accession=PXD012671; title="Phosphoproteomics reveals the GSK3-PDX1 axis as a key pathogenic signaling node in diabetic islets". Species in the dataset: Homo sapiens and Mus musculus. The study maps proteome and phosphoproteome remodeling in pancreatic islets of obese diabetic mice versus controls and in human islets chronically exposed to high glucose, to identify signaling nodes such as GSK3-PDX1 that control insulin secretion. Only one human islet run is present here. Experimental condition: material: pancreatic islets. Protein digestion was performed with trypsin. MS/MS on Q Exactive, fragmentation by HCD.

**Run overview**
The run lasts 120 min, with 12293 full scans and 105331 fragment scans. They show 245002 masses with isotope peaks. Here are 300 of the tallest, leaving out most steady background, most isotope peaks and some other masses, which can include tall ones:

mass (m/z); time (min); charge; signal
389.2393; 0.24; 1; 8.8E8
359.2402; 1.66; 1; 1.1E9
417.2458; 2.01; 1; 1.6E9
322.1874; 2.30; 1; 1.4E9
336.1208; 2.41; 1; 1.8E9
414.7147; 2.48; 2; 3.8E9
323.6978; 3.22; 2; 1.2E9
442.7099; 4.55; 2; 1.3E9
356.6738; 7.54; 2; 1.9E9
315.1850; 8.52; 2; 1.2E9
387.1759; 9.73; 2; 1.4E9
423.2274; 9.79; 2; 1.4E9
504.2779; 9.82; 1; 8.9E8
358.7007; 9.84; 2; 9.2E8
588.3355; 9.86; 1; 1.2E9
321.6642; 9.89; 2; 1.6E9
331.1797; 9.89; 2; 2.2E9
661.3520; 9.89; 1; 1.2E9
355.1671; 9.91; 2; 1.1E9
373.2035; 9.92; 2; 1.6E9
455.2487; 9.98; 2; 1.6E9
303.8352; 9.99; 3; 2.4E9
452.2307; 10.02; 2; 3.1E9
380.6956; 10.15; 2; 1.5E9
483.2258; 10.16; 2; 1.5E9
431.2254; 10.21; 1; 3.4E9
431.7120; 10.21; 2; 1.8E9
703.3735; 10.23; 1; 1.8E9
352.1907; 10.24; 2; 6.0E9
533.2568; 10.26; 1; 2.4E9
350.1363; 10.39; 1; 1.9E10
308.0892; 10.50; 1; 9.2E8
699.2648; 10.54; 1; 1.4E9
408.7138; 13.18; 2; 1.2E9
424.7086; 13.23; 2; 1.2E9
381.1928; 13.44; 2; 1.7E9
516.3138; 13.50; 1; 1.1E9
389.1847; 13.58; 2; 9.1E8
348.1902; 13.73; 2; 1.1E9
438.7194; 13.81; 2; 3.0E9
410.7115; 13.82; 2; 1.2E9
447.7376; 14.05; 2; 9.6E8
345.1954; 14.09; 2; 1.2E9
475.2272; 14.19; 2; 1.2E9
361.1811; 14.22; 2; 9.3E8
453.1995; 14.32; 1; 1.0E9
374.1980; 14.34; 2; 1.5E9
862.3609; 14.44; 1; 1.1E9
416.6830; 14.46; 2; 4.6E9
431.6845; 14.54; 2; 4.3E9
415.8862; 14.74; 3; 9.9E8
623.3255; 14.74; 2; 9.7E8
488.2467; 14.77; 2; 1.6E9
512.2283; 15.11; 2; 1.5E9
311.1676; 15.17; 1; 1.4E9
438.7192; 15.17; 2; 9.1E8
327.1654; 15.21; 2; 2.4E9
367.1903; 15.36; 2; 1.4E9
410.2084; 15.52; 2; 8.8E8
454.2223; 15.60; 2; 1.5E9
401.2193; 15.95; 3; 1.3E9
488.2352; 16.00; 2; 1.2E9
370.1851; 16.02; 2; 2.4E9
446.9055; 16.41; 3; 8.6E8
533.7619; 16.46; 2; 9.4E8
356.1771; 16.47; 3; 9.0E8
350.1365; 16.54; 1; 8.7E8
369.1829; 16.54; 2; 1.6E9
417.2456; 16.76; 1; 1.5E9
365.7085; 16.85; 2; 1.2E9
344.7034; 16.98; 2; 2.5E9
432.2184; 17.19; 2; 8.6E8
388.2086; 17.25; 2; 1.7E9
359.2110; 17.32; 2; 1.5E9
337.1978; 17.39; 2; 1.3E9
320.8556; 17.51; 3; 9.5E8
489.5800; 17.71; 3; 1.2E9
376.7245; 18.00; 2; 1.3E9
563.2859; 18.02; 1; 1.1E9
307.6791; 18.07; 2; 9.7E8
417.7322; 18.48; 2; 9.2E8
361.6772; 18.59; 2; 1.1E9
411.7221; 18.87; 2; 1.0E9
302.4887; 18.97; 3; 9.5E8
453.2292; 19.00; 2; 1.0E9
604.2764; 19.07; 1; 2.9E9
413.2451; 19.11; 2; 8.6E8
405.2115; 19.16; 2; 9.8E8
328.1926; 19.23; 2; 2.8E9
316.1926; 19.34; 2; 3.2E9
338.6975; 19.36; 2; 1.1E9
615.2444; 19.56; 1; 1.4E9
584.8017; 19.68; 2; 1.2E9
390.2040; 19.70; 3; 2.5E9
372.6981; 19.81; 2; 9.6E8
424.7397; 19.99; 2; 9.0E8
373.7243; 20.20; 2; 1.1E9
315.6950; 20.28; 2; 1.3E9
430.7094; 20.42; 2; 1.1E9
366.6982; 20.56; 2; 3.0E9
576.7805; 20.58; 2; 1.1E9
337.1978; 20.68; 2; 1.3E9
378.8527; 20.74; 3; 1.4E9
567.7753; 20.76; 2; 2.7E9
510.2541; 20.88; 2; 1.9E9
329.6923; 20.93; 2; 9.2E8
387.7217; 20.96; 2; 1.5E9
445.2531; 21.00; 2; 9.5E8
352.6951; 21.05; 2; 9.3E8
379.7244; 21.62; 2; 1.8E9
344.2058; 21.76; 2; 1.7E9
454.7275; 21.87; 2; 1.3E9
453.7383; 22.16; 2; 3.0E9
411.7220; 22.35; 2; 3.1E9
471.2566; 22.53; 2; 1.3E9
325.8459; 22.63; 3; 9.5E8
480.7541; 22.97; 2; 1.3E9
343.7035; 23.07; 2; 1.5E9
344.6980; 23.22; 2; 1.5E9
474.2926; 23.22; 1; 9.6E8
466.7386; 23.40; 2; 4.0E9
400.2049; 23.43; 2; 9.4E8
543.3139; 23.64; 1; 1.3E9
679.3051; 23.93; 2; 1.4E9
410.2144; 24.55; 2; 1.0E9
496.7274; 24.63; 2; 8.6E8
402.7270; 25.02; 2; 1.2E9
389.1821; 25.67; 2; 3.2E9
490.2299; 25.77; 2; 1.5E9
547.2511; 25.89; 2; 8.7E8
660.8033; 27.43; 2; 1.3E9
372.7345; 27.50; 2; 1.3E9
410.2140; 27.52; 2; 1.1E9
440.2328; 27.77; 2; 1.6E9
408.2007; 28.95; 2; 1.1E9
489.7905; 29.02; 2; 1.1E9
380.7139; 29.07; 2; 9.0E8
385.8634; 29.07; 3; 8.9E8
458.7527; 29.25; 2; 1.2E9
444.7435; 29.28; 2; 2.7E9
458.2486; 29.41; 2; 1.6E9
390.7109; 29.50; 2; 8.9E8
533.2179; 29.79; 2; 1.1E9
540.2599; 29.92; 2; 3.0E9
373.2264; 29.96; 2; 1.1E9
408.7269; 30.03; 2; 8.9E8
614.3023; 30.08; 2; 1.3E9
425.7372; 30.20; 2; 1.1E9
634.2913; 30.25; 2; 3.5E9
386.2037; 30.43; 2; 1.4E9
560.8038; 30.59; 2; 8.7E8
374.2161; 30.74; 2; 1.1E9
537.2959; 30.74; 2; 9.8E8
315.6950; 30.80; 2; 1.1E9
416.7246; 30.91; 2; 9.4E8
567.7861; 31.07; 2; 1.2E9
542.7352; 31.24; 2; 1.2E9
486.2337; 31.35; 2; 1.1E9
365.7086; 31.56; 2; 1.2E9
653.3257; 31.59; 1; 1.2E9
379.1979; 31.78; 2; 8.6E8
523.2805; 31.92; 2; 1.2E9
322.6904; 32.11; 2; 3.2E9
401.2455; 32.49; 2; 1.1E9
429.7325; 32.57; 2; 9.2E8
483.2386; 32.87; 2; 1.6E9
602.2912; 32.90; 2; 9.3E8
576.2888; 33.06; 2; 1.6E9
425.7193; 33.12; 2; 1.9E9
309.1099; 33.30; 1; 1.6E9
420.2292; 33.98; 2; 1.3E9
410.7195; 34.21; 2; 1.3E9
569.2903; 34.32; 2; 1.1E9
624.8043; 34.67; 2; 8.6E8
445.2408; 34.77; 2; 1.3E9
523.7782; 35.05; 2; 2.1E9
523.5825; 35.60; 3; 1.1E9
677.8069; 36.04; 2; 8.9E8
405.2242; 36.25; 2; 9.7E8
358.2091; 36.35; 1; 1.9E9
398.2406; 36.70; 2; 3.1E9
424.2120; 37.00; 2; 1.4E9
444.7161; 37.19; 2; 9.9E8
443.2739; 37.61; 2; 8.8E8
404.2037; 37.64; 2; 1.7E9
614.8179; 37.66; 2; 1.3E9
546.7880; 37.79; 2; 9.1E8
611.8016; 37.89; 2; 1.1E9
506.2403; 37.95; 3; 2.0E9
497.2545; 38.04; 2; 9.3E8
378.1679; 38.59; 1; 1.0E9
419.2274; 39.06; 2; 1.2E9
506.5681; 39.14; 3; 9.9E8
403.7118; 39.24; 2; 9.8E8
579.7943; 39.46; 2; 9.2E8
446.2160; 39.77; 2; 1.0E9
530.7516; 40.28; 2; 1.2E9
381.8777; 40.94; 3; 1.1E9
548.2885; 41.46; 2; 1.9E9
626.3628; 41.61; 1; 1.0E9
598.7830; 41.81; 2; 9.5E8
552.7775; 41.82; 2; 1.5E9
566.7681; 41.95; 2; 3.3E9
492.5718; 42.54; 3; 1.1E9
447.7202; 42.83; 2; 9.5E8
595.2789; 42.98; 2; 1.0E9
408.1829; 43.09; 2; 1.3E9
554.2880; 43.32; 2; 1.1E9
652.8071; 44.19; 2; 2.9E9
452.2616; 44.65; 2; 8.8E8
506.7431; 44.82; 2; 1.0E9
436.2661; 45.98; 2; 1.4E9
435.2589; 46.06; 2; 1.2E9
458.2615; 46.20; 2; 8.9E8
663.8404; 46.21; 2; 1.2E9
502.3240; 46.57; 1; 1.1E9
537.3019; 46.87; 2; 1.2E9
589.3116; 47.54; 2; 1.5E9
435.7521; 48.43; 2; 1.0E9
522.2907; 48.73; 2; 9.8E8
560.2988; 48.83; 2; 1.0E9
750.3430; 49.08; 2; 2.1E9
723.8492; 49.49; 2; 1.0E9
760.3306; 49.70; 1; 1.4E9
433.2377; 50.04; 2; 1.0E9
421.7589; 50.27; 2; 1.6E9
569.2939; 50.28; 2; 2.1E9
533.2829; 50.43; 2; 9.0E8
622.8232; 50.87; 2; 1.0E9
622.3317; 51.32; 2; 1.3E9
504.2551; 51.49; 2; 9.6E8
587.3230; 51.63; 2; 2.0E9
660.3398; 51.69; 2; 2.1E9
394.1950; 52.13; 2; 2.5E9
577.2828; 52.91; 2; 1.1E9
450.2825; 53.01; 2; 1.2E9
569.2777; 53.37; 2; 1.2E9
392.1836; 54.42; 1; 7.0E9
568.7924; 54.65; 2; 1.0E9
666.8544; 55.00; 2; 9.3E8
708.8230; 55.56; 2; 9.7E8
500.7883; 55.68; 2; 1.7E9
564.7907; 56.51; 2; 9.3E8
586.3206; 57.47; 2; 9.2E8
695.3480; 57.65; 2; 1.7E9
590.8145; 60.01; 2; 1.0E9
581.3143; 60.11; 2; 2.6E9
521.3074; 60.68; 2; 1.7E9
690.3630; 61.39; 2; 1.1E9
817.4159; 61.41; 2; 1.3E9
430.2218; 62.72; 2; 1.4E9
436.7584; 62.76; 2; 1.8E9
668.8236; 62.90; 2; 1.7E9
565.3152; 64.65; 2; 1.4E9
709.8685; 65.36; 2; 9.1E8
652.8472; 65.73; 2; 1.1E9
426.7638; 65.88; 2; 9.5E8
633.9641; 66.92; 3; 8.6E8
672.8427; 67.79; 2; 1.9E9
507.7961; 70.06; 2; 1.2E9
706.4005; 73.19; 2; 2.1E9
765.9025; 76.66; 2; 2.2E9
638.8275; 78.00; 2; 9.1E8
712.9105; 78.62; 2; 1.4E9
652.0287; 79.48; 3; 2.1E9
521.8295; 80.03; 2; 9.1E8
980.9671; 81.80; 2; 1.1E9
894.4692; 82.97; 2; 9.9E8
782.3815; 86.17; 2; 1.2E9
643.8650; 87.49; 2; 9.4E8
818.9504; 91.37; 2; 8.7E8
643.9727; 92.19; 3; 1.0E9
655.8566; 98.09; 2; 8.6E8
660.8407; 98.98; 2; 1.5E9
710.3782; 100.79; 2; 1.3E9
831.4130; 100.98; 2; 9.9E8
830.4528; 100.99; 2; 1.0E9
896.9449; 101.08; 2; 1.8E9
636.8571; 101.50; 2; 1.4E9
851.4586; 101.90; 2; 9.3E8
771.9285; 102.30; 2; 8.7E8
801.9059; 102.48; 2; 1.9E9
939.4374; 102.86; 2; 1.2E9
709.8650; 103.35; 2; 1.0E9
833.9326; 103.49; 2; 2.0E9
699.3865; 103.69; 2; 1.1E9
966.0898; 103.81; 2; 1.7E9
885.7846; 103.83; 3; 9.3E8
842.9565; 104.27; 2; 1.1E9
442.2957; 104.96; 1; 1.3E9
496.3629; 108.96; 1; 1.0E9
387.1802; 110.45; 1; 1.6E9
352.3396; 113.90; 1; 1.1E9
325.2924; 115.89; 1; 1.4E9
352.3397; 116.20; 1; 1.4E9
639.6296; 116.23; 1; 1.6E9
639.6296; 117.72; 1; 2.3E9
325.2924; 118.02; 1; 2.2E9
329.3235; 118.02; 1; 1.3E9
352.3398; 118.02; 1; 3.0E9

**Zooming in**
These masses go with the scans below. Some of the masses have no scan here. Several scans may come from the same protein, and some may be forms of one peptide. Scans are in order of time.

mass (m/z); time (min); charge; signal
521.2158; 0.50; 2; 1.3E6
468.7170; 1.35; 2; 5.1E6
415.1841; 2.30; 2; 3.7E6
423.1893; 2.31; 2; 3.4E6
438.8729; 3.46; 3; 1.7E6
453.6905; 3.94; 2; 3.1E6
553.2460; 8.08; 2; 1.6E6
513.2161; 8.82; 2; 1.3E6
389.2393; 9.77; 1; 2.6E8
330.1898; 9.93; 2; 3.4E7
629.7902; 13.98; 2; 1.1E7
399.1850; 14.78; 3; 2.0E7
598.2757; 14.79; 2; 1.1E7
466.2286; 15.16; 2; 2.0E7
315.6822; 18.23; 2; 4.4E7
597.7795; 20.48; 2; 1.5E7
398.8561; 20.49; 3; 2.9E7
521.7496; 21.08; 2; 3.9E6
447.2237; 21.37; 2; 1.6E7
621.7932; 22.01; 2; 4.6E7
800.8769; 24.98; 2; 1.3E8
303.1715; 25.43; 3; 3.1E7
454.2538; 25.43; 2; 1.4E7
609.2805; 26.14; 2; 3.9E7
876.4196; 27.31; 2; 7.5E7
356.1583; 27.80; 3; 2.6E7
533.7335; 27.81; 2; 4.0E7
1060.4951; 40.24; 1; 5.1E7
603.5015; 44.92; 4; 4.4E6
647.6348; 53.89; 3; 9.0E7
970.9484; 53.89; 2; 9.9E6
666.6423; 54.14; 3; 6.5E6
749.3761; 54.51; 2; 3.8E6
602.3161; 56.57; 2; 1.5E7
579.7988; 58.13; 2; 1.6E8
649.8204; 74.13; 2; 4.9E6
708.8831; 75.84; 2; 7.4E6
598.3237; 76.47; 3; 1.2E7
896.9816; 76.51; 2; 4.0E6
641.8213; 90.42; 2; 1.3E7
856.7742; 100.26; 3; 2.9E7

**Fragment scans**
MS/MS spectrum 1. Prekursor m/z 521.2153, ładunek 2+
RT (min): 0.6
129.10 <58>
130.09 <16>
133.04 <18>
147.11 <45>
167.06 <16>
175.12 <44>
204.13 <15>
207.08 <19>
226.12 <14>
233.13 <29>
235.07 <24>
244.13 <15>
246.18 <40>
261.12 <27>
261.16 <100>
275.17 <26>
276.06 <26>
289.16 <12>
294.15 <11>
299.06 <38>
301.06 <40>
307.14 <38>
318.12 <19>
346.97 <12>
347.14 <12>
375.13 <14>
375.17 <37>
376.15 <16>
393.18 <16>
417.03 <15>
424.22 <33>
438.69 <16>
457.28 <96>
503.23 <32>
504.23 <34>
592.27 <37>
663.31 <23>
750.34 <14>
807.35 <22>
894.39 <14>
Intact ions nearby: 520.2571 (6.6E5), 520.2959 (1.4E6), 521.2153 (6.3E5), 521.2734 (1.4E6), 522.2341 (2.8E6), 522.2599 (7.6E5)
Putative IDs:
  M[Oxidation]SGSASSENR (secure)
Source protein: Trans-Golgi network integral membrane protein 2 (TGOLN2, O43493)
Fragment matches:
- y1, 175.12
- a2, 207.08
- b2, 235.07
- y2, 289.16
- y9-H2O++, 438.69
- y5, 592.27
- y6, 663.31
- y7, 750.34
- y8, 807.35
- y9, 894.39

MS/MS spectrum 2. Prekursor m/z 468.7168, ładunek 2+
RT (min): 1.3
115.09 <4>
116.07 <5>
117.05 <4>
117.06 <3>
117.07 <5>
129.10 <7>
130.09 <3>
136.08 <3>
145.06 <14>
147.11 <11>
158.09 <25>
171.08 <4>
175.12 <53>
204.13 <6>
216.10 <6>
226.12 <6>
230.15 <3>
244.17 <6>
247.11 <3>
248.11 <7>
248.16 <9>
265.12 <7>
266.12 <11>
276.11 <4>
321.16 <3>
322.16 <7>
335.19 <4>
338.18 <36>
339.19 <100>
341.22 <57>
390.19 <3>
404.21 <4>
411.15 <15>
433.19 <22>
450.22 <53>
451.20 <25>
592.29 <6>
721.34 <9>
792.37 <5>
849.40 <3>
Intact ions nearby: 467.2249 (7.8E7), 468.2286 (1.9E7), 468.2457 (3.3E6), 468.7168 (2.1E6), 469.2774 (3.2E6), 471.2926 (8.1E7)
Putative IDs:
  SGAEEQTSK (probable)
Source protein: Trans-Golgi network integral membrane protein 2 (TGOLN2, O43493)
Fragment matches:
- a2, 117.07
- y1-H2O, 129.10
- y1-NH3, 130.09
- b2, 145.06
- y1, 147.11
- b3, 216.10
- y3, 335.19
- y5, 592.29
- y6, 721.34
- y7, 792.37
- y8, 849.40

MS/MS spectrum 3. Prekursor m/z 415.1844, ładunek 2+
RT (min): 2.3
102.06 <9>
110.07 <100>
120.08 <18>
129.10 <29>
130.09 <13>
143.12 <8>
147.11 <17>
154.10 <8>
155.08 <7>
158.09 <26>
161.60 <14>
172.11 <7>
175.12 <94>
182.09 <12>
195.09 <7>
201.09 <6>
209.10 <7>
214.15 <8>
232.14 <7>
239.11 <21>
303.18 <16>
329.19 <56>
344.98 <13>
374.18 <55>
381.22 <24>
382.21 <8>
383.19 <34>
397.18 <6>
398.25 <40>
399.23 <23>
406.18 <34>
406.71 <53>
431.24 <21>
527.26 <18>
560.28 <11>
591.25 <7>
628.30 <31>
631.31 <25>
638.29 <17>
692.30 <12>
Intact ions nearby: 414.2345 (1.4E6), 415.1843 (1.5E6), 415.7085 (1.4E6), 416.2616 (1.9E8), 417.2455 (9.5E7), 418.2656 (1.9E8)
Putative IDs:
  HTM[Oxidation]DGPR (secure)
Source protein: Heparan sulfate 2-O-sulfotransferase 1 (HS2ST1, Q7LGA3)
Fragment matches:
- immonium H, 110.07
- y1-NH3, 158.09
- y1, 175.12
- b2, 239.11
- y3, 329.19
- precursor-CH4SO++, 383.19
- precursor-H2O++, 406.18
- y5-CH4SO, 527.26
- y5, 591.25
- y6-CH4SO, 628.30
- y6, 692.30

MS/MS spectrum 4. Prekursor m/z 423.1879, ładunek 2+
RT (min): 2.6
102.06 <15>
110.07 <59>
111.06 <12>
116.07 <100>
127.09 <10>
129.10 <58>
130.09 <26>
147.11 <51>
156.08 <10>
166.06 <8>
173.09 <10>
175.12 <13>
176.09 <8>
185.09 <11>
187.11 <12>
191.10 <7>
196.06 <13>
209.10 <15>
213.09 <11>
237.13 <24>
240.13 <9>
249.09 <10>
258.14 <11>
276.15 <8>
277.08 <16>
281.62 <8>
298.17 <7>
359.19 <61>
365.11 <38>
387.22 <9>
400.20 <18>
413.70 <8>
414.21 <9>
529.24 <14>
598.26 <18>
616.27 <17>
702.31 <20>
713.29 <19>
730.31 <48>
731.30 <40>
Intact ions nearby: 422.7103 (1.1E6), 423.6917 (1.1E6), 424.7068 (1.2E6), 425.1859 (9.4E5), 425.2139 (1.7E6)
Putative IDs:
  ERNESNP (probable)
Source protein: EPM2A-interacting protein 1 (EPM2AIP1, Q7L775)
Fragment matches:
- a1, 102.06
- y1, 116.07
- y2-NH3, 213.09
- b4, 529.24
- b5-H2O, 598.26
- b5, 616.27
- a6, 702.31
- b6-NH3, 713.29
- b6, 730.31

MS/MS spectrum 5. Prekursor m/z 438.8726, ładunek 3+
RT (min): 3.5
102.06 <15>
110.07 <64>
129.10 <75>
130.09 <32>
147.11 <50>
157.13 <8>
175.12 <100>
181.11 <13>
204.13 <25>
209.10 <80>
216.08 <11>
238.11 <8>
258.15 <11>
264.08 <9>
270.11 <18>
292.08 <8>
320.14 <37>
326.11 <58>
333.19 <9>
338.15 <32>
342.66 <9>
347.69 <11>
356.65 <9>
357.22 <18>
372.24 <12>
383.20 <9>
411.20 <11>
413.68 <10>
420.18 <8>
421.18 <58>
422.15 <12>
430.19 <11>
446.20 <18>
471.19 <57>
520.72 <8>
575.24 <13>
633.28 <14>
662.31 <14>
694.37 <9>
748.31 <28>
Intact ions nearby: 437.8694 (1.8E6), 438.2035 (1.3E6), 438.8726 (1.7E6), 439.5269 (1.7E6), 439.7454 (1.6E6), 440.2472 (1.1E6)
Putative IDs:
  SRSDEHNDVQK (secure)
Source protein: Utrophin (UTRN, P46939)
Fragment matches:
- immonium E, 102.06
- immonium H, 110.07
- y1-H2O, 129.10
- y1-NH3, 130.09
- y1, 147.11
- y2-NH3, 258.15
- b6++, 356.65
- b7++, 413.68
- b4, 446.20
- b8++, 471.19
- b9++, 520.72
- b5, 575.24

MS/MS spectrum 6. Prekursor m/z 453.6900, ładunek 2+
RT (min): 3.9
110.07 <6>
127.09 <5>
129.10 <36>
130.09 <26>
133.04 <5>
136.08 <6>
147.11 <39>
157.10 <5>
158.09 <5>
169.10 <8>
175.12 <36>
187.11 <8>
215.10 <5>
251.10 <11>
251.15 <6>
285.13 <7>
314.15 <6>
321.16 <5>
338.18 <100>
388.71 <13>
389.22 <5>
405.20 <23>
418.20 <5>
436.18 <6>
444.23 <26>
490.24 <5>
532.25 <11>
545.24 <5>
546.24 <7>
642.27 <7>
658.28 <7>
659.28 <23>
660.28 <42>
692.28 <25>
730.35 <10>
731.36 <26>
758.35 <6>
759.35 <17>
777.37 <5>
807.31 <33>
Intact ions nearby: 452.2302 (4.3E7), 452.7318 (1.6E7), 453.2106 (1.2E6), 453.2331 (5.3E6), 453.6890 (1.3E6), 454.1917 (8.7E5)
Putative IDs:
  VDC[Carbamidomethyl]NNER (secure)
Source protein: Fragile X messenger ribonucleoprotein 1 (FMR1, Q06787)
Fragment matches:
- immonium C(cam), 133.04
- y1-NH3, 158.09
- y1, 175.12
- a2, 187.11
- b2, 215.10
- y3, 418.20
- y4, 532.25
- y5, 692.28
- y6, 807.31

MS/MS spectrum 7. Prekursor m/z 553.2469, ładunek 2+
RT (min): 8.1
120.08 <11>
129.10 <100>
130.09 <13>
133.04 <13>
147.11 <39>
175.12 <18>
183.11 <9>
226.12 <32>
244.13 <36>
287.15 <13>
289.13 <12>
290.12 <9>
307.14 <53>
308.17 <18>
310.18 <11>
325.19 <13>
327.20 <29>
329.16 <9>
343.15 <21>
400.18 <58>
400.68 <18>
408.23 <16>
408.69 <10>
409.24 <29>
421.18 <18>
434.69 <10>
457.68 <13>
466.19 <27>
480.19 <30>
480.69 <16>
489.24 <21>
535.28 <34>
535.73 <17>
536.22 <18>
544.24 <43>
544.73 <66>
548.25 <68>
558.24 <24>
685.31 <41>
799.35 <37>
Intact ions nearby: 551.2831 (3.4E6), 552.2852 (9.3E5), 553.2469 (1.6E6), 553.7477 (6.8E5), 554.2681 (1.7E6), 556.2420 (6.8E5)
Putative IDs:
  FREDHNC[Carbamidomethyl]K (secure)
Source protein: N-acetylgalactosaminyltransferase 7 (GALNT7, Q86SF2)
Fragment matches:
- immonium F, 120.08
- y1-H2O, 129.10
- y1-NH3, 130.09
- immonium C(cam), 133.04
- y1, 147.11
- b2-NH3, 287.15
- y2-H2O, 289.13
- y2-NH3, 290.12
- y2, 307.14
- b5++, 343.15
- b6++, 400.18
- y3, 421.18
- b7++, 480.19
- precursor-H2O++, 544.24
- precursor-NH3++, 544.73
- b4, 548.25
- y4, 558.24
- b5, 685.31
- b6, 799.35

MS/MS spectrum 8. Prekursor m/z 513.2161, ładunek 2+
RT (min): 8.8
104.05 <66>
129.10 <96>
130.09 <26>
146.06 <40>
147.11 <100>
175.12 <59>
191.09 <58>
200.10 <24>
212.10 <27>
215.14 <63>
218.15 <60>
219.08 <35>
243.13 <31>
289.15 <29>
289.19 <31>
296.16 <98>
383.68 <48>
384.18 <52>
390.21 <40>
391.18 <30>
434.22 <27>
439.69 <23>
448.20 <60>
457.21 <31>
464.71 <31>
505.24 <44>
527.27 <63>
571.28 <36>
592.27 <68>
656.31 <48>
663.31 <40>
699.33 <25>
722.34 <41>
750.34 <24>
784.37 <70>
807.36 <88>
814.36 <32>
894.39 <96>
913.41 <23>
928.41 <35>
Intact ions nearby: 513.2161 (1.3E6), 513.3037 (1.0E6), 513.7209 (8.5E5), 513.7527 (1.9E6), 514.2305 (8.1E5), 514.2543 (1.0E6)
Relative to scan 1, the neutral mass is about 16.00 Da lighter. The peaks in common include that scan's y1, y5, y6, y7, y8 and y9. Shifted by that mass: that scan's b2 to 219.08.
Putative IDs:
  MSGSASSENR (probable)
Source protein: Trans-Golgi network integral membrane protein 2 (TGOLN2, O43493)
Fragment matches:
- immonium M, 104.05
- y1, 175.12
- a2, 191.09
- b2, 219.08
- y4, 505.24
- y5, 592.27
- y6, 663.31
- y7, 750.34
- y8, 807.36
- y9, 894.39

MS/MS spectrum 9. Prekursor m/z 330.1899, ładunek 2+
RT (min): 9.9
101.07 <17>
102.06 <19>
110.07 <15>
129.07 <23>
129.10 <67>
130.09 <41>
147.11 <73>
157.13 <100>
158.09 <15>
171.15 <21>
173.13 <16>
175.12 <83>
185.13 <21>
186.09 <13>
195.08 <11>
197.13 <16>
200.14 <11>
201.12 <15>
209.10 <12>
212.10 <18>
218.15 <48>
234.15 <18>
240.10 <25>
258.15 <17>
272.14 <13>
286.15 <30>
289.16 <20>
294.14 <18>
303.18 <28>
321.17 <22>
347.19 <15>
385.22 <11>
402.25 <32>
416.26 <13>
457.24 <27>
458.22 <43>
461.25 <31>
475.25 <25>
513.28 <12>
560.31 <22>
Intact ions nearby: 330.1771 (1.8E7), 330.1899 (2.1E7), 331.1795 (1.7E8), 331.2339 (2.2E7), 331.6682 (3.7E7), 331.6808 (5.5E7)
Putative IDs:
  ALGAAEK (uncertain)
Source protein: TNFAIP3-interacting protein 1 (TNIP1, Q15025) (or a close relative), if the peptide is right
Fragment matches:
- immonium E, 102.06
- y1-H2O, 129.10
- y1-NH3, 130.09
- y1, 147.11
- a2, 157.13
- b2, 185.13
- y2-H2O, 258.15
- y3, 347.19
- y5-H2O, 457.24
- y5-NH3, 458.22
- y5, 475.25

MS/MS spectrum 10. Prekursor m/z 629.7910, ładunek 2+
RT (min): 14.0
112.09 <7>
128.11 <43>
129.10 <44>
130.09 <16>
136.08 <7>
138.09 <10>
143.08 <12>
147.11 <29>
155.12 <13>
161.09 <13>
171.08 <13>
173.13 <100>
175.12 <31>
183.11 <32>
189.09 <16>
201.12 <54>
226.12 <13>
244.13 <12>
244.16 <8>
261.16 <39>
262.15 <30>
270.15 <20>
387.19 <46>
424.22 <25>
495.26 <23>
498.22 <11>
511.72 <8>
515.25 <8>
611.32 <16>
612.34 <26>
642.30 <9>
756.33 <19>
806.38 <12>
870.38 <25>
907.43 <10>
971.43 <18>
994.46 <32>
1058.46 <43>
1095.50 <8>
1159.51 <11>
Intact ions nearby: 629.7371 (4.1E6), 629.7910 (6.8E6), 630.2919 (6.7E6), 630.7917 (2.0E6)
Putative IDs:
  VTSTNNM[Oxidation]AYNK (secure)
Source protein: PDZ and LIM domain protein 5 (PDLIM5, Q96HC4)
Fragment matches:
- y1-H2O, 129.10
- y1-NH3, 130.09
- immonium Y, 136.08
- y1, 147.11
- internal TS-CO, 161.09
- internal TS-H2O, 171.08
- a2, 173.13
- b2-H2O, 183.11
- internal TS, 189.09
- b2, 201.12
- y2-NH3, 244.13
- y2, 261.16
- b3-H2O, 270.15
- y3, 424.22
- y4, 495.26
- y5, 642.30
- y6, 756.33
- y7-CH4SO, 806.38
- y7, 870.38
- y8-CH4SO, 907.43
- y8, 971.43
- y9-CH4SO, 994.46
- y9, 1058.46
- y10-CH4SO, 1095.50
- y10, 1159.51

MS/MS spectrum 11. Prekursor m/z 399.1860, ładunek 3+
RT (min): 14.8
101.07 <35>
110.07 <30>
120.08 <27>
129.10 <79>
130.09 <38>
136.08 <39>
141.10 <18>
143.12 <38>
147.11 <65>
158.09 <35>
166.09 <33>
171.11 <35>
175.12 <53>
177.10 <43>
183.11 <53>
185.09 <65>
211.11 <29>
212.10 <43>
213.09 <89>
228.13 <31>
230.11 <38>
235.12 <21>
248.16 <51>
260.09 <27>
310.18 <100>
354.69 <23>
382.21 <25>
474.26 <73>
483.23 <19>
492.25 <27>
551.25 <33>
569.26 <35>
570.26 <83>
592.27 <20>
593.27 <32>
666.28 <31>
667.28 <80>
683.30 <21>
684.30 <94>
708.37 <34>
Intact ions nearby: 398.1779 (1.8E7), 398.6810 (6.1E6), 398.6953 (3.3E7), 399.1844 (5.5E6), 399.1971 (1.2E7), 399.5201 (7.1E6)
Putative IDs:
  DPAGM[Oxidation]PHPETK (secure)
Source protein: Bifunctional 3'-phosphoadenosine 5'-phosphosulfate synthase 2 (PAPSS2, O95340)
Fragment matches:
- immonium H, 110.07
- y1-H2O, 129.10
- y1-NH3, 130.09
- y1, 147.11
- a2, 185.09
- b2, 213.09
- y2, 248.16
- y6++, 354.69
- y4, 474.26
- y9-H2O++, 483.23
- y6, 708.37

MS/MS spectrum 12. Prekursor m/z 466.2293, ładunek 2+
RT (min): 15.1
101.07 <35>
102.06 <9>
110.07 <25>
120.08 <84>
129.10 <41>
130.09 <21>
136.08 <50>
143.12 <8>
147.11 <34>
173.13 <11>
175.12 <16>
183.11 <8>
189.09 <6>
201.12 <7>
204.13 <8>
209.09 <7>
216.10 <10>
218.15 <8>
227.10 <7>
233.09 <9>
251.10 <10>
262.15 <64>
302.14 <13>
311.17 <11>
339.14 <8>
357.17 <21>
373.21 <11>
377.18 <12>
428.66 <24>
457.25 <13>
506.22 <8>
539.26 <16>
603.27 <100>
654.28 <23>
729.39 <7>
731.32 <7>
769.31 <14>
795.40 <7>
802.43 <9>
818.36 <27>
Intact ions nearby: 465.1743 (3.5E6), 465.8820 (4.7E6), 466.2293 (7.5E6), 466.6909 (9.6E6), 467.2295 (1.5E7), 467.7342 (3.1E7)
Putative IDs:
  ISQPEDSR (secure)
Source protein: SUZ RNA-binding domain-containing (SZRD1, Q7Z422)
Fragment matches:
- immonium Q, 101.07
- immonium E, 102.06
- a2, 173.13
- y1, 175.12
- b2-H2O, 183.11
- b2, 201.12
- y2, 262.15
- y5++, 302.14
- b3-H2O, 311.17
- y6-H2O++, 357.17
- y3, 377.18
- y4, 506.22
- y5, 603.27
- y7, 818.36

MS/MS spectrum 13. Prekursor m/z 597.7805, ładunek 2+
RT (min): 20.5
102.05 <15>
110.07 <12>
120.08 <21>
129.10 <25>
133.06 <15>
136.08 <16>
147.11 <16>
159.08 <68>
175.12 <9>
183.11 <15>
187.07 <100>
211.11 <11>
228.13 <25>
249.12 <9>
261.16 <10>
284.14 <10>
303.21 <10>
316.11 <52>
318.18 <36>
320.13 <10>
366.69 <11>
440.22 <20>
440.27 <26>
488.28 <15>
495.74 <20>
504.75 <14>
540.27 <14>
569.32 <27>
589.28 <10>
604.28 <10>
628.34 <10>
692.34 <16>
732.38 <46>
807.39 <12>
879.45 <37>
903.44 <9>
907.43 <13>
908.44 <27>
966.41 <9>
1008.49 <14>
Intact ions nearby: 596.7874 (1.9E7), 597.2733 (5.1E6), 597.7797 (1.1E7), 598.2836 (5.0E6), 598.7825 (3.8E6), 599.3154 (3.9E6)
Putative IDs:
  DAEFYEHRK (secure)
Source protein: Bifunctional 3'-phosphoadenosine 5'-phosphosulfate synthase 2 (PAPSS2, O95340)
Fragment matches:
- immonium E, 102.05
- immonium H, 110.07
- immonium F, 120.08
- y1-H2O, 129.10
- immonium Y, 136.08
- y1, 147.11
- a2, 159.08
- b2, 187.07
- y2, 303.21
- b3, 316.11
- y5++, 366.69
- y6++, 440.22
- y3, 440.27
- y7-H2O++, 495.74
- y7++, 504.75
- y8++, 540.27
- y4, 569.32
- y5, 732.38
- y6, 879.45
- y7, 1008.49

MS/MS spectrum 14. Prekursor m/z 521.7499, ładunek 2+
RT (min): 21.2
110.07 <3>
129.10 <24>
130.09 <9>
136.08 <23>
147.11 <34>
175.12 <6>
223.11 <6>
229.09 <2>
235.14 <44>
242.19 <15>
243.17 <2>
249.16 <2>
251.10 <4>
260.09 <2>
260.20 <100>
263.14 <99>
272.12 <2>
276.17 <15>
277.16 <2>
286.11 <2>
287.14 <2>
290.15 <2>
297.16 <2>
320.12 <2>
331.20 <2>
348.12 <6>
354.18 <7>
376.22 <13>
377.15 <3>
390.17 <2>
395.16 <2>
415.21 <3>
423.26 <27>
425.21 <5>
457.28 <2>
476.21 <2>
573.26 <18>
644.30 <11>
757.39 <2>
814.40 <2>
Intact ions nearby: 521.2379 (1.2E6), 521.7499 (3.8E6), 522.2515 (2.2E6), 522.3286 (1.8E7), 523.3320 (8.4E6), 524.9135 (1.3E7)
Putative IDs:
  GGNGLAPGEDR (probable)
Source protein: N-acetylgalactosaminyltransferase 7 (GALNT7, Q86SF2)
Fragment matches:
- y1, 175.12
- b3, 229.09
- b4, 286.11
- y5++, 287.14
- y2, 290.15
- y4, 476.21
- y5, 573.26
- y6, 644.30
- y7, 757.39
- y8, 814.40

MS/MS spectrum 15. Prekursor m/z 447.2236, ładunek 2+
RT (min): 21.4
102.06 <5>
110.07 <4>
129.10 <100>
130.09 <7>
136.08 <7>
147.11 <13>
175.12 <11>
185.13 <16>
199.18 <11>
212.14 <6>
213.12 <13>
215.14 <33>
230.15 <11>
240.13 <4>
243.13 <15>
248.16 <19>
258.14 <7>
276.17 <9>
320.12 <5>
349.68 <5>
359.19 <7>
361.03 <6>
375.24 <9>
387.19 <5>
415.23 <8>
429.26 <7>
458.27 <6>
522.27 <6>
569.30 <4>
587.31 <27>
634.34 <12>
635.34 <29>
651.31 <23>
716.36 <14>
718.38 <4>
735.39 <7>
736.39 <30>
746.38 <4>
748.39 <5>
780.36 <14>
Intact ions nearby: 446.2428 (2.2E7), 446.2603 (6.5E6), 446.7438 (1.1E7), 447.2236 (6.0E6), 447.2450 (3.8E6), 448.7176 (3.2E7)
Putative IDs:
  LEEM[Oxidation]VTR (secure)
Source protein: Tumor susceptibility gene 101 protein (TSG101, Q99816)
Fragment matches:
- immonium E, 102.06
- y1, 175.12
- a2, 215.14
- b2, 243.13
- y2, 276.17
- y3, 375.24
- precursor-CH4SO++, 415.23
- y4-CH4SO, 458.27
- y4, 522.27
- y5-CH4SO, 587.31
- y5, 651.31
- y6-CH4SO, 716.36
- y6, 780.36

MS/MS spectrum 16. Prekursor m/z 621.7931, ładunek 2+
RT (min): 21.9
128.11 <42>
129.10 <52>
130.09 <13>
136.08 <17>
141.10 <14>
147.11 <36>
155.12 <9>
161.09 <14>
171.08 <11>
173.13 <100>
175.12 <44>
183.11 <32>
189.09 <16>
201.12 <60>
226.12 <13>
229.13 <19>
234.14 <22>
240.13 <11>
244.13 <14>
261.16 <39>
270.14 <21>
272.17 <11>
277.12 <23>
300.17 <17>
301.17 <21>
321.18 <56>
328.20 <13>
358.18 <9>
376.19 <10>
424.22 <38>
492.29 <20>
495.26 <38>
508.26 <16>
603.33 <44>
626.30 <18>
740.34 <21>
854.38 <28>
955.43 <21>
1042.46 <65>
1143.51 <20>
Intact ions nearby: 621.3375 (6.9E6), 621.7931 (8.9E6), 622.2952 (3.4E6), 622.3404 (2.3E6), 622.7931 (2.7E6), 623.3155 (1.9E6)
Compared with scan 10, the neutral mass is about 16.00 Da lighter. Shared peaks include that scan's b2, y1, y2, y3 and y4. Moved by the same mass: scan 10's y5 to 626.30, y6 to 740.34, y7 to 854.38, y8 to 955.43, y9 to 1042.46.
Putative IDs:
  VTSTNNMAYNK (secure)
Source protein: PDZ and LIM domain protein 5 (PDLIM5, Q96HC4)
Fragment matches:
- y1-H2O, 129.10
- y1-NH3, 130.09
- immonium Y, 136.08
- y1, 147.11
- internal TS-CO, 161.09
- internal TS-H2O, 171.08
- a2, 173.13
- b2-H2O, 183.11
- internal TS, 189.09
- b2, 201.12
- y2-NH3, 244.13
- y2, 261.16
- b3-H2O, 270.14
- y3, 424.22
- y4, 495.26
- y5, 626.30
- y6, 740.34
- y7, 854.38
- y8, 955.43
- y9, 1042.46
- y10, 1143.51

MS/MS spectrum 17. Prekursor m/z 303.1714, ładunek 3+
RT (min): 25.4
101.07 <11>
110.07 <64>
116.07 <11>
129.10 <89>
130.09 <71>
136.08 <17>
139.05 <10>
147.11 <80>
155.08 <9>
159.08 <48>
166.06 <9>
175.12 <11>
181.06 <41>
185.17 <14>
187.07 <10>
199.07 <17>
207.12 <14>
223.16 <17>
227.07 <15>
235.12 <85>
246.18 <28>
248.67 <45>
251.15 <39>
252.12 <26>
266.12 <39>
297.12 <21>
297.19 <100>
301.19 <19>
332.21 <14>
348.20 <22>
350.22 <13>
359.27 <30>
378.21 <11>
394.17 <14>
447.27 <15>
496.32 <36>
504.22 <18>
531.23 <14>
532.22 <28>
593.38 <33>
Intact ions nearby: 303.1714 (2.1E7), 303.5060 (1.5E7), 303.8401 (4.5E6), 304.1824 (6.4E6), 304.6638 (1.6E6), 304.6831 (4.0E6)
Putative IDs:
  QDAPHLVK (secure)
Source protein: Ribosomal protein S6 kinase alpha-3 (RPS6KA3, P51812)
Fragment matches:
- a1, 101.07
- immonium H, 110.07
- y1-H2O, 129.10
- y1-NH3, 130.09
- y1, 147.11
- internal DA-CO, 159.08
- internal DA, 187.07
- internal PH-CO, 207.12
- internal HL-CO, 223.16
- b2-NH3, 227.07
- internal PH, 235.12
- y2, 246.18
- y4++, 248.67
- internal HL, 251.15
- b5-H2O++, 266.12
- b3-H2O, 297.12
- y5++, 297.19
- internal PHL, 348.20
- internal HLV, 350.22
- y3, 359.27
- b4-H2O, 394.17
- internal PHLV, 447.27
- y4, 496.32
- b5-H2O, 531.23
- b5-NH3, 532.22
- y5, 593.38

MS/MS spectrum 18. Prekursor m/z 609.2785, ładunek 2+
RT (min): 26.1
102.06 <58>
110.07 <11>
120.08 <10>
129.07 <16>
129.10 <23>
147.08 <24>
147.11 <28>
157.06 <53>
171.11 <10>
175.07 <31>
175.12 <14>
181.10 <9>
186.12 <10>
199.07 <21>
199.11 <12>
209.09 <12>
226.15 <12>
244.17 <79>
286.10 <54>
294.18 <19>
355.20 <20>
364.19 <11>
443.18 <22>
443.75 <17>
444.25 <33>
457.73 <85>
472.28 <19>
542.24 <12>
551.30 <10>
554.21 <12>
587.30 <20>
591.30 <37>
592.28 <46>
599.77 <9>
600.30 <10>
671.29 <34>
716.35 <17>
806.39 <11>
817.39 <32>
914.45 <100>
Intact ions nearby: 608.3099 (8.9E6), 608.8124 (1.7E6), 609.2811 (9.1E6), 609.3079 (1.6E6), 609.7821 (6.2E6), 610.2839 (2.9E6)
Putative IDs:
  SSEPTEDVEPK (secure)
Source protein: Trans-Golgi network integral membrane protein 2 (TGOLN2, O43493)
Fragment matches:
- immonium E, 102.06
- y1-H2O, 129.10
- a2, 147.08
- y1, 147.11
- b2-H2O, 157.06
- internal PT-CO, 171.11
- b2, 175.07
- internal PT-H2O, 181.10
- internal PT, 199.11
- y2-H2O, 226.15
- y2, 244.17
- b3-H2O, 286.10
- y3-H2O, 355.20
- internal PTED, 443.18
- y8++, 457.73
- y4, 472.28
- internal PTEDV, 542.24
- y5, 587.30
- internal PTEDVE, 671.29
- y6, 716.35
- y7, 817.39
- y8, 914.45

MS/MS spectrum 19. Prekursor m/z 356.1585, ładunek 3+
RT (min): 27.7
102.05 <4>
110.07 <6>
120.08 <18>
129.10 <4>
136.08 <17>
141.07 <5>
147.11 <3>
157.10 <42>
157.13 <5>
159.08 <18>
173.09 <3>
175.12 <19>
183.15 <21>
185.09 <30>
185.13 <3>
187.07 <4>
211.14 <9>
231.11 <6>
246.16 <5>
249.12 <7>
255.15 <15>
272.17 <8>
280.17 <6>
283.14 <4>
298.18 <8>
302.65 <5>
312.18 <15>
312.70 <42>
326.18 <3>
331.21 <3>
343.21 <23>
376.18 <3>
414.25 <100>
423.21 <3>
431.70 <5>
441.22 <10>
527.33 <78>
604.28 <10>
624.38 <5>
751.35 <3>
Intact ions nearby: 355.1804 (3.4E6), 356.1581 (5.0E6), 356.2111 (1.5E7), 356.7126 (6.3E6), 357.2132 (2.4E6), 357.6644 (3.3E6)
Relative to scan 13, the neutral mass is about 128.09 Da lighter. Shared peaks include scan 13's b2. Shifted by that mass, divided by the ion's charge: scan 13's y2 to 175.12 (y1 here), y3 to 312.18 (y2 here), y4 to 441.22 (y3 here), y5 to 604.28 (y4 here), y5++ to 302.65 (y4++ here).
Putative IDs:
  DAEFYEHR (secure)
Source protein: Bifunctional 3'-phosphoadenosine 5'-phosphosulfate synthase 2 (PAPSS2, O95340)
Fragment matches:
- immonium E, 102.05
- immonium H, 110.07
- immonium F, 120.08
- immonium Y, 136.08
- a2, 159.08
- y1, 175.12
- b2, 187.07
- y4++, 302.65
- y2, 312.18
- y5++, 376.18
- y3-H2O, 423.21
- y6-H2O++, 431.70
- y3, 441.22
- y4, 604.28
- y5, 751.35

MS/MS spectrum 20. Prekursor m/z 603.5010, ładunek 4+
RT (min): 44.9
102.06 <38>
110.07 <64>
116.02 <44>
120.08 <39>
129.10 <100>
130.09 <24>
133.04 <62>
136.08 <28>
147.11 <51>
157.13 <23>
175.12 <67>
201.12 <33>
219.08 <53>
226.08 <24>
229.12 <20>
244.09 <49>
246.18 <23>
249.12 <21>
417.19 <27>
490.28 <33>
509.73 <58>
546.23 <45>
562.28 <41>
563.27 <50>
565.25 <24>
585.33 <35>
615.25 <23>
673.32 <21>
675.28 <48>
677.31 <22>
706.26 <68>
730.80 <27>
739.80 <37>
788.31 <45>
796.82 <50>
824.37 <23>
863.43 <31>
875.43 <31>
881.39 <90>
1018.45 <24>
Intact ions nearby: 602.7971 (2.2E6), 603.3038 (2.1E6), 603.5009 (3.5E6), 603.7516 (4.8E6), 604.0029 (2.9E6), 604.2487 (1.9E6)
Putative IDs:
  KAGC[Carbamidomethyl]EC[Carbamidomethyl]LNESDEHGFDNC[Carbamidomethyl]LR (secure)
Source protein: Thioredoxin-like protein 1 (TXNL1, O43396)
Fragment matches:
- immonium E, 102.06
- immonium H, 110.07
- b3-H2O++, 120.08
- immonium C(cam), 133.04
- y1, 175.12
- internal NE-H2O, 226.08
- internal NE, 244.09
- b4, 417.19
- y8++, 509.73
- b5, 546.23
- y4, 562.28
- y9-H2O++, 565.25
- y11++, 675.28
- y5, 677.31
- b6, 706.26
- y12-H2O++, 730.80
- y12++, 739.80
- y13-NH3++, 788.31
- y13++, 796.82
- y6, 824.37
- y7, 881.39
- y8, 1018.45

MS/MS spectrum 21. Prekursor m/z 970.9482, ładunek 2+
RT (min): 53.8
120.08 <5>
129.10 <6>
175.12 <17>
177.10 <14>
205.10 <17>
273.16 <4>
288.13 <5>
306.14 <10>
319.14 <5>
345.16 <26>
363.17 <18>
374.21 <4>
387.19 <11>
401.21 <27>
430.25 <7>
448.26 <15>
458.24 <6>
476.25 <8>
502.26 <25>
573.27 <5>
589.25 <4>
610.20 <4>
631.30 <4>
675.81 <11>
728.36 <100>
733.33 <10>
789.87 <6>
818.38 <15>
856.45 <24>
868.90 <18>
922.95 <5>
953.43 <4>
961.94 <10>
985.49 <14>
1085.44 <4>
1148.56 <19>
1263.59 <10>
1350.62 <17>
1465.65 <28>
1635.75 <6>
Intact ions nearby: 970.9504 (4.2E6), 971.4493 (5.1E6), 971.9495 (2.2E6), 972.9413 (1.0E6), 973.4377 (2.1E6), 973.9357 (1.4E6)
Putative IDs:
  GFTGIDSDYEKPETPER (secure)
Source protein: Bifunctional 3'-phosphoadenosine 5'-phosphosulfate synthase 2 (PAPSS2, O95340)
Fragment matches:
- immonium F, 120.08
- y1, 175.12
- a2, 177.10
- b2, 205.10
- b3-H2O, 288.13
- b3, 306.14
- b4-H2O, 345.16
- b4, 363.17
- internal TGID, 387.19
- y3, 401.21
- a5, 448.26
- b5-H2O, 458.24
- b5, 476.25
- y4, 502.26
- b6-H2O, 573.27
- y5, 631.30
- y11++, 675.81
- y6, 728.36
- y12++, 733.33
- y13++, 789.87
- y14++, 818.38
- y7, 856.45
- y15++, 868.90
- precursor-H2O++, 961.94
- y8, 985.49
- b10, 1085.44
- y9, 1148.56
- y10, 1263.59
- y11, 1350.62
- y12, 1465.65
- y14, 1635.75

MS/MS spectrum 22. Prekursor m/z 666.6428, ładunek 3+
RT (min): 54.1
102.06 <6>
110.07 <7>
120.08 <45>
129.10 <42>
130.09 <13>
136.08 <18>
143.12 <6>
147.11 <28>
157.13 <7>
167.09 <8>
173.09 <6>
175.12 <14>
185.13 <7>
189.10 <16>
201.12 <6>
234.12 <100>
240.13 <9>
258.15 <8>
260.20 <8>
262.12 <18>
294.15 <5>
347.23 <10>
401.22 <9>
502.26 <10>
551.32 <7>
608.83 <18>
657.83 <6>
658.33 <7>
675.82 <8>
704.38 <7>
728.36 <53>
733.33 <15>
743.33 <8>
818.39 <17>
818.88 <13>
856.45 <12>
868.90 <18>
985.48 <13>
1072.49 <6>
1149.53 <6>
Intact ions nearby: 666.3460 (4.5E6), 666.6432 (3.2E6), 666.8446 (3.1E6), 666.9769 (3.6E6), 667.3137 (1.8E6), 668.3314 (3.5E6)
Compared with scan 21, this peptide measures about 57.02 Da heavier. Shared peaks include scan 21's y1, y3, y4, y6, y7, y11++, y12++ and y15++. Shifted by that mass: that scan's b2 to 262.12.
Putative IDs:
  [Carbamidomethyl]-GFTGIDSDYEKPETPER (favoured)
Source protein: Bifunctional 3'-phosphoadenosine 5'-phosphosulfate synthase 2 (PAPSS2, O95340), if the peptide is right
Fragment matches:
- immonium E, 102.06
- immonium F, 120.08
- immonium Y, 136.08
- y1, 175.12
- a2, 234.12
- internal EK-H2O, 240.13
- internal EK, 258.15
- b2, 262.12
- y3, 401.22
- y4, 502.26
- y11++, 675.82
- y6, 728.36
- y12++, 733.33
- y7, 856.45
- y15++, 868.90

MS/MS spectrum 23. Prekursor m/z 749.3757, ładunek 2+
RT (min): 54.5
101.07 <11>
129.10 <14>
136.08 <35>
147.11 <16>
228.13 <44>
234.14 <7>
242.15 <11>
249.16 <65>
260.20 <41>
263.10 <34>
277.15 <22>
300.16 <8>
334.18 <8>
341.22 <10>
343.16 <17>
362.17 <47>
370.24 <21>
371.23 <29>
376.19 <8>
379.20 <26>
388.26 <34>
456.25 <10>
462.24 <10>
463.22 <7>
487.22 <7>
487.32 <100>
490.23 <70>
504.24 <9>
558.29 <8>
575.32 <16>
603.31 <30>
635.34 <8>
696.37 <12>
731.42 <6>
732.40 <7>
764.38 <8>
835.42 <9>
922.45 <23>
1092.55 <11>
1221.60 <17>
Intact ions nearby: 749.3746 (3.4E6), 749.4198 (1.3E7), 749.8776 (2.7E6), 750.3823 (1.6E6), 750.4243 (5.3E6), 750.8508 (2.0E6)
Putative IDs:
  YIEGLSAESNSISK (secure)
Source protein: Protein polybromo-1 (PBRM1, Q86U86)
Fragment matches:
- y1-H2O, 129.10
- immonium Y, 136.08
- y1, 147.11
- y2, 234.14
- a2, 249.16
- b2, 277.15
- internal IEG, 300.16
- b4, 463.22
- b5-H2O, 558.29
- y6, 635.34
- y7, 764.38
- y8, 835.42
- y9, 922.45
- y11, 1092.55
- y12, 1221.60

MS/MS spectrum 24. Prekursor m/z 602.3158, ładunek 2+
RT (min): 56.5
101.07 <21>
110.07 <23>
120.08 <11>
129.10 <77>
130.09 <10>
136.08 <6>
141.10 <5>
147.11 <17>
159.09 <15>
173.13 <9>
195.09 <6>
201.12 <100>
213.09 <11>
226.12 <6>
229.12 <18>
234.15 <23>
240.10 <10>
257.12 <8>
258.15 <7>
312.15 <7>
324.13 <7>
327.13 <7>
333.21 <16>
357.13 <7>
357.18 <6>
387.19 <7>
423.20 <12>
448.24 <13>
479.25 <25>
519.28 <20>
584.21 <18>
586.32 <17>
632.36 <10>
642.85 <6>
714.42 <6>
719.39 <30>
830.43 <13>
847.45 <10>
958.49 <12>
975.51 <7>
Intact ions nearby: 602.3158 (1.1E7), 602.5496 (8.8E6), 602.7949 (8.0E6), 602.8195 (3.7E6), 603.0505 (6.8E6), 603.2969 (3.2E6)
Putative IDs:
  DIQQSLADVSK (secure)
Source protein: Exocyst complex component 3 (EXOC3, O60645)
Fragment matches:
- immonium Q, 101.07
- y1-H2O, 129.10
- y1-NH3, 130.09
- y1, 147.11
- a2, 201.12
- b2, 229.12
- y2, 234.15
- internal QQ, 257.12
- y3, 333.21
- b3, 357.18
- internal SLAD, 387.19
- y4, 448.24
- y9-H2O++, 479.25
- y5, 519.28
- y6, 632.36
- y7, 719.39
- y8-NH3, 830.43
- y8, 847.45
- y9-NH3, 958.49
- y9, 975.51

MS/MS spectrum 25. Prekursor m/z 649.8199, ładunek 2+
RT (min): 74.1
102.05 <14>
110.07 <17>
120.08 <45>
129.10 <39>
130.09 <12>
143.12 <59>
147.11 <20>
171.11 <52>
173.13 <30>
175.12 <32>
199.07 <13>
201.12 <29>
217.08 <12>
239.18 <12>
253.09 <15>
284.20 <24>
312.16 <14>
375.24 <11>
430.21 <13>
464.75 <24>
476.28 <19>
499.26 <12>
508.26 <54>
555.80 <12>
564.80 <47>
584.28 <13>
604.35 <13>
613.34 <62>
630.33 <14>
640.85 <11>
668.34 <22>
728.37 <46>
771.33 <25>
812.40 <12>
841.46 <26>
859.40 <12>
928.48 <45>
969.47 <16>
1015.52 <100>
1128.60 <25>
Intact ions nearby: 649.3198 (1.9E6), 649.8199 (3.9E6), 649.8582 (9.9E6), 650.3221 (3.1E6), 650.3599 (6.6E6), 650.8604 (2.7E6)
Putative IDs:
  ESISDVGFGM[Oxidation]LK (probable)
Source protein: Alkyldihydroxyacetonephosphate synthase, peroxisomal (AGPS, O00116)
Fragment matches:
- a1, 102.05
- immonium F, 120.08
- y1-H2O, 129.10
- y1-NH3, 130.09
- y1, 147.11
- b2-H2O, 199.07
- b2, 217.08
- b3-H2O, 312.16
- y6-CH4SO, 604.35
- y6, 668.34
- y9, 969.47
Another precursor seems to contribute: GLLSSLDHTSIR, charge 2, m/z 649.86; its peaks: b2 171.11, y1 175.12, b3 284.20, y3 375.24, y4 476.28, y5 613.34, y6 728.37, y7 841.46, y8 928.48, y9 1015.52, y10 1128.60

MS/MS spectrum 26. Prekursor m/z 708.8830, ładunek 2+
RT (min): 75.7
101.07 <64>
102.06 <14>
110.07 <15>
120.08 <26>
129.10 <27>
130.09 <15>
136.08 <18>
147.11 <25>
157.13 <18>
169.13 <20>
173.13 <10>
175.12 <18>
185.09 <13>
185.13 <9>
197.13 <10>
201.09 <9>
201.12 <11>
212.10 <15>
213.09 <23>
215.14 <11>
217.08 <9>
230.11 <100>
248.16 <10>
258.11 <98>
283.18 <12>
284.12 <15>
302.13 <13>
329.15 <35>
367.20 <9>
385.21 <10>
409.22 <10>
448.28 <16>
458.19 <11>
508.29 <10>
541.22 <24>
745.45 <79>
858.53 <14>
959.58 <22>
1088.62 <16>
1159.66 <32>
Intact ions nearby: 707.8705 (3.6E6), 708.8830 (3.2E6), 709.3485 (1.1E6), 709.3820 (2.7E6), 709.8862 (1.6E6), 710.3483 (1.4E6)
Putative IDs:
  [Carbamidomethyl]-AEAETLPSLSITK (favoured)
Source protein: Bifunctional 3'-phosphoadenosine 5'-phosphosulfate synthase 2 (PAPSS2, O95340), if the peptide is right
Fragment matches:
- a1, 101.07
- immonium E, 102.06
- y1-H2O, 129.10
- y1-NH3, 130.09
- y1, 147.11
- internal SL-CO, 173.13
- internal PS, 185.09
- internal TL-H2O, 197.13
- internal EA, 201.09
- internal SL, 201.12
- internal TL, 215.14
- a2, 230.11
- y2, 248.16
- b2, 258.11
- internal AET-H2O, 284.12
- internal AET, 302.13
- b3, 329.15
- internal PSLS, 385.21
- y4, 448.28
- b4, 458.19
- b5-H2O, 541.22
- y7, 745.45
- y8, 858.53
- y9, 959.58
- y10, 1088.62
- y11, 1159.66

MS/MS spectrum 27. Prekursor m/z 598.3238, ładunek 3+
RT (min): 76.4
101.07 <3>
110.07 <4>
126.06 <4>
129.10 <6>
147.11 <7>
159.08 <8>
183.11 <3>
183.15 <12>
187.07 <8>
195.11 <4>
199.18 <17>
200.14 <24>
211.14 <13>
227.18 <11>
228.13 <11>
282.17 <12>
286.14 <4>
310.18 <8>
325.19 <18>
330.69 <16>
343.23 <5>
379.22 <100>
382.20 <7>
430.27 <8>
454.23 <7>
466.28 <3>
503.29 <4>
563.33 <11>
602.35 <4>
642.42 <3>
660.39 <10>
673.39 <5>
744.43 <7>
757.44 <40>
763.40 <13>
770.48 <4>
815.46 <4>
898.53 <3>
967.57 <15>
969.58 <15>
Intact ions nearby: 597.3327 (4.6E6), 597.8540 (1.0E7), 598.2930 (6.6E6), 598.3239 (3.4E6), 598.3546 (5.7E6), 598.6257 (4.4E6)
Putative IDs:
  DAVVQHSQLAAAVENLK (probable)
Source protein: Exocyst complex component 3 (EXOC3, O60645)
Fragment matches:
- immonium Q, 101.07
- immonium H, 110.07
- y1-H2O, 129.10
- y1, 147.11
- a2, 159.08
- b2, 187.07
- b3, 286.14
- y4, 503.29
- y5, 602.35
- y6, 673.39
- y7, 744.43
- y8, 815.46
Another precursor seems to contribute: NLPLPPPPPPR, charge 2, m/z 597.85; its peaks: b2 228.13, b3 325.19, y4 466.28, y5 563.33, y6 660.39, y7 757.44, y9 967.57

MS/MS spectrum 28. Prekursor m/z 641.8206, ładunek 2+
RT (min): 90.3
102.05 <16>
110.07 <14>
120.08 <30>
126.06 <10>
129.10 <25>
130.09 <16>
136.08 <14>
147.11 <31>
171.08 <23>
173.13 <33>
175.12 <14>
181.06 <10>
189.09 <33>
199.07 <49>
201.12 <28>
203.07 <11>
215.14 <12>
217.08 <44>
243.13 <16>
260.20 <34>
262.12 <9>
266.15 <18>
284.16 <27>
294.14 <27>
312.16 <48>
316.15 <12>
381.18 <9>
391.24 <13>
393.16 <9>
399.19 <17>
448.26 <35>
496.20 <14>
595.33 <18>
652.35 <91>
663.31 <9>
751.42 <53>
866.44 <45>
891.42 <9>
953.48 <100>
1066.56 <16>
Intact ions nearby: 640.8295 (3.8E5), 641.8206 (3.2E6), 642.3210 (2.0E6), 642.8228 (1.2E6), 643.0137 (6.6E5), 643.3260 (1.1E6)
Relative to scan 25, this peptide measures about 16.00 Da lighter. Shared peaks include scan 25's b2 and y1. Moved by the same mass: that scan's y6 to 652.35, y9 to 953.48.
Putative IDs:
  ESISDVGFGMLK (secure)
Source protein: Alkyldihydroxyacetonephosphate synthase, peroxisomal (AGPS, O00116)
Fragment matches:
- a1, 102.05
- immonium F, 120.08
- y1-H2O, 129.10
- y1-NH3, 130.09
- y1, 147.11
- internal SI-CO, 173.13
- a2, 189.09
- b2-H2O, 199.07
- internal SI, 201.12
- internal SD, 203.07
- b2, 217.08
- y2, 260.20
- internal GFG, 262.12
- b3-H2O, 312.16
- internal ISD, 316.15
- y3, 391.24
- internal GFGM, 393.16
- b4-H2O, 399.19
- y4, 448.26
- y5, 595.33
- y6, 652.35
- y7, 751.42
- y8, 866.44
- y9, 953.48
- y10, 1066.56

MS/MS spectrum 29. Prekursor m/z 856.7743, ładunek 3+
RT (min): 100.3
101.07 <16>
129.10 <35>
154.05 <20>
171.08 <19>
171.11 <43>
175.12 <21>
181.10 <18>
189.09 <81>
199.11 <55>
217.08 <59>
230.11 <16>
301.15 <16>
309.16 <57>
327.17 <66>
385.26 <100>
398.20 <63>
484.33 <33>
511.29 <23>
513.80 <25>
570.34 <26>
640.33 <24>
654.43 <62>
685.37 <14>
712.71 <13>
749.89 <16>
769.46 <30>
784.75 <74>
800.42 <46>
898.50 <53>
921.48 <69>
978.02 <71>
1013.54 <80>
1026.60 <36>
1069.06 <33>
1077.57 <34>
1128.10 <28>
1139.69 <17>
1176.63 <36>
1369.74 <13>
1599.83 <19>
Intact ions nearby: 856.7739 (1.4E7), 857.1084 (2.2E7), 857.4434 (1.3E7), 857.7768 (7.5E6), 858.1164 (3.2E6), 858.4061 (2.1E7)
Putative IDs:
  SEPTQALELTEDDIKEDGIVPLR (secure)
Source protein: Thioredoxin-like protein 1 (TXNL1, O43396)
Fragment matches:
- immonium Q, 101.07
- internal GI, 171.11
- y1, 175.12
- internal PT-H2O, 181.10
- a2, 189.09
- internal PT, 199.11
- b2, 217.08
- internal TQ, 230.11
- internal TQA, 301.15
- internal PTQ-H2O, 309.16
- internal PTQ, 327.17
- y3, 385.26
- internal PTQA, 398.20
- y4, 484.33
- internal PTQAL, 511.29
- y9++, 513.80
- y10++, 570.34
- internal PTQALE, 640.33
- y6, 654.43
- y12++, 685.37
- y13++, 749.89
- y7, 769.46
- y21+++, 784.75
- y14++, 800.42
- y8, 898.50
- y16++, 921.48
- y17++, 978.02
- y18++, 1013.54
- y9, 1026.60
- y19-NH3++, 1069.06
- y19++, 1077.57
- y20++, 1128.10
- y10, 1139.69
- y21++, 1176.63
- y12, 1369.74
- y14, 1599.83

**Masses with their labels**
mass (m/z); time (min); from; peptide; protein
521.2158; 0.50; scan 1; M[Oxidation]SGSASSENR; TGOLN2
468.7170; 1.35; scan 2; SGAEEQTSK; TGOLN2
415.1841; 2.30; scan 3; HTM[Oxidation]DGPR; HS2ST1
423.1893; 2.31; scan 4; ERNESNP; EPM2AIP1
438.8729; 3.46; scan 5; SRSDEHNDVQK; UTRN
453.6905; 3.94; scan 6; VDC[Carbamidomethyl]NNER; FMR1
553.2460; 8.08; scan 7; FREDHNC[Carbamidomethyl]K; GALNT7
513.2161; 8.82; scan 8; MSGSASSENR; TGOLN2
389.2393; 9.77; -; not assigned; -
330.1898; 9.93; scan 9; ALGAAEK (uncertain); TNIP1 (or a close relative), if the peptide is right
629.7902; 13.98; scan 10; VTSTNNM[Oxidation]AYNK; PDLIM5
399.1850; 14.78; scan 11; DPAGM[Oxidation]PHPETK; PAPSS2
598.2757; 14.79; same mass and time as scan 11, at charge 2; DPAGM[Oxidation]PHPETK; PAPSS2
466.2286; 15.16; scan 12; ISQPEDSR; SZRD1
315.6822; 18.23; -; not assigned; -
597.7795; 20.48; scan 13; DAEFYEHRK; PAPSS2
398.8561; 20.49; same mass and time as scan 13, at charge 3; DAEFYEHRK; PAPSS2
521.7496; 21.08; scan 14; GGNGLAPGEDR; GALNT7
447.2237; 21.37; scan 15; LEEM[Oxidation]VTR; TSG101
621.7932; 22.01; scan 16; VTSTNNMAYNK; PDLIM5
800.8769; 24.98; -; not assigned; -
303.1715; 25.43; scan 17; QDAPHLVK; RPS6KA3
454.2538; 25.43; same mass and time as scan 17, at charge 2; QDAPHLVK; RPS6KA3
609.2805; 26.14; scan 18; SSEPTEDVEPK; TGOLN2
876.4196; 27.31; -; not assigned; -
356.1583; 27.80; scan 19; DAEFYEHR; PAPSS2
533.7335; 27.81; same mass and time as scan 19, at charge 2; DAEFYEHR; PAPSS2
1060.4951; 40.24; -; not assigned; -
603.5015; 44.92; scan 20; KAGC[Carbamidomethyl]EC[Carbamidomethyl]LNESDEHGFDNC[Carbamidomethyl]LR; TXNL1
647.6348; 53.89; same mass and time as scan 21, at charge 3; GFTGIDSDYEKPETPER; PAPSS2
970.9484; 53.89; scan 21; GFTGIDSDYEKPETPER; PAPSS2
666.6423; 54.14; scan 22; [Carbamidomethyl]-GFTGIDSDYEKPETPER (uncertain); PAPSS2, if the peptide is right
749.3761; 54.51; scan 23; YIEGLSAESNSISK; PBRM1
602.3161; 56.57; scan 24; DIQQSLADVSK; EXOC3
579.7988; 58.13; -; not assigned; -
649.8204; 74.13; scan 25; ESISDVGFGM[Oxidation]LK; AGPS
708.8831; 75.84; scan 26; [Carbamidomethyl]-AEAETLPSLSITK (uncertain); PAPSS2, if the peptide is right
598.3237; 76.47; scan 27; DAVVQHSQLAAAVENLK; EXOC3
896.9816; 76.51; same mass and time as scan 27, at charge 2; DAVVQHSQLAAAVENLK; EXOC3
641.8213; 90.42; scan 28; ESISDVGFGMLK; AGPS
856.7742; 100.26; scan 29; SEPTQALELTEDDIKEDGIVPLR; TXNL1

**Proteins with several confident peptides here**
- Scans 1, 2, 8 and 18: 3 peptides of Trans-Golgi network integral membrane protein 2 (TGOLN2, O43493). These scans cover residues 238-246, 314-324 and 346-355 of its 437 residues.
- Scans 7 and 14: 2 peptides of N-acetylgalactosaminyltransferase 7 (GALNT7, Q86SF2). These scans cover residues 55-65 and 501-508 of its 657 residues.
- Scans 11, 13, 19 and 21: 4 peptides of Bifunctional 3'-phosphoadenosine 5'-phosphosulfate synthase 2 (PAPSS2, O95340). These scans cover residues 174-190, 330-338 and 513-523 of its 614 residues. Scans 22 and 26 may belong here too.
- Scans 20 and 29: 2 peptides of Thioredoxin-like protein 1 (TXNL1, O43396). These scans cover residues 132-151 and 212-234 of its 289 residues.
- Scans 24 and 27: 2 peptides of Exocyst complex component 3 (EXOC3, O60645). These scans cover residues 74-84 and 101-117 of its 745 residues.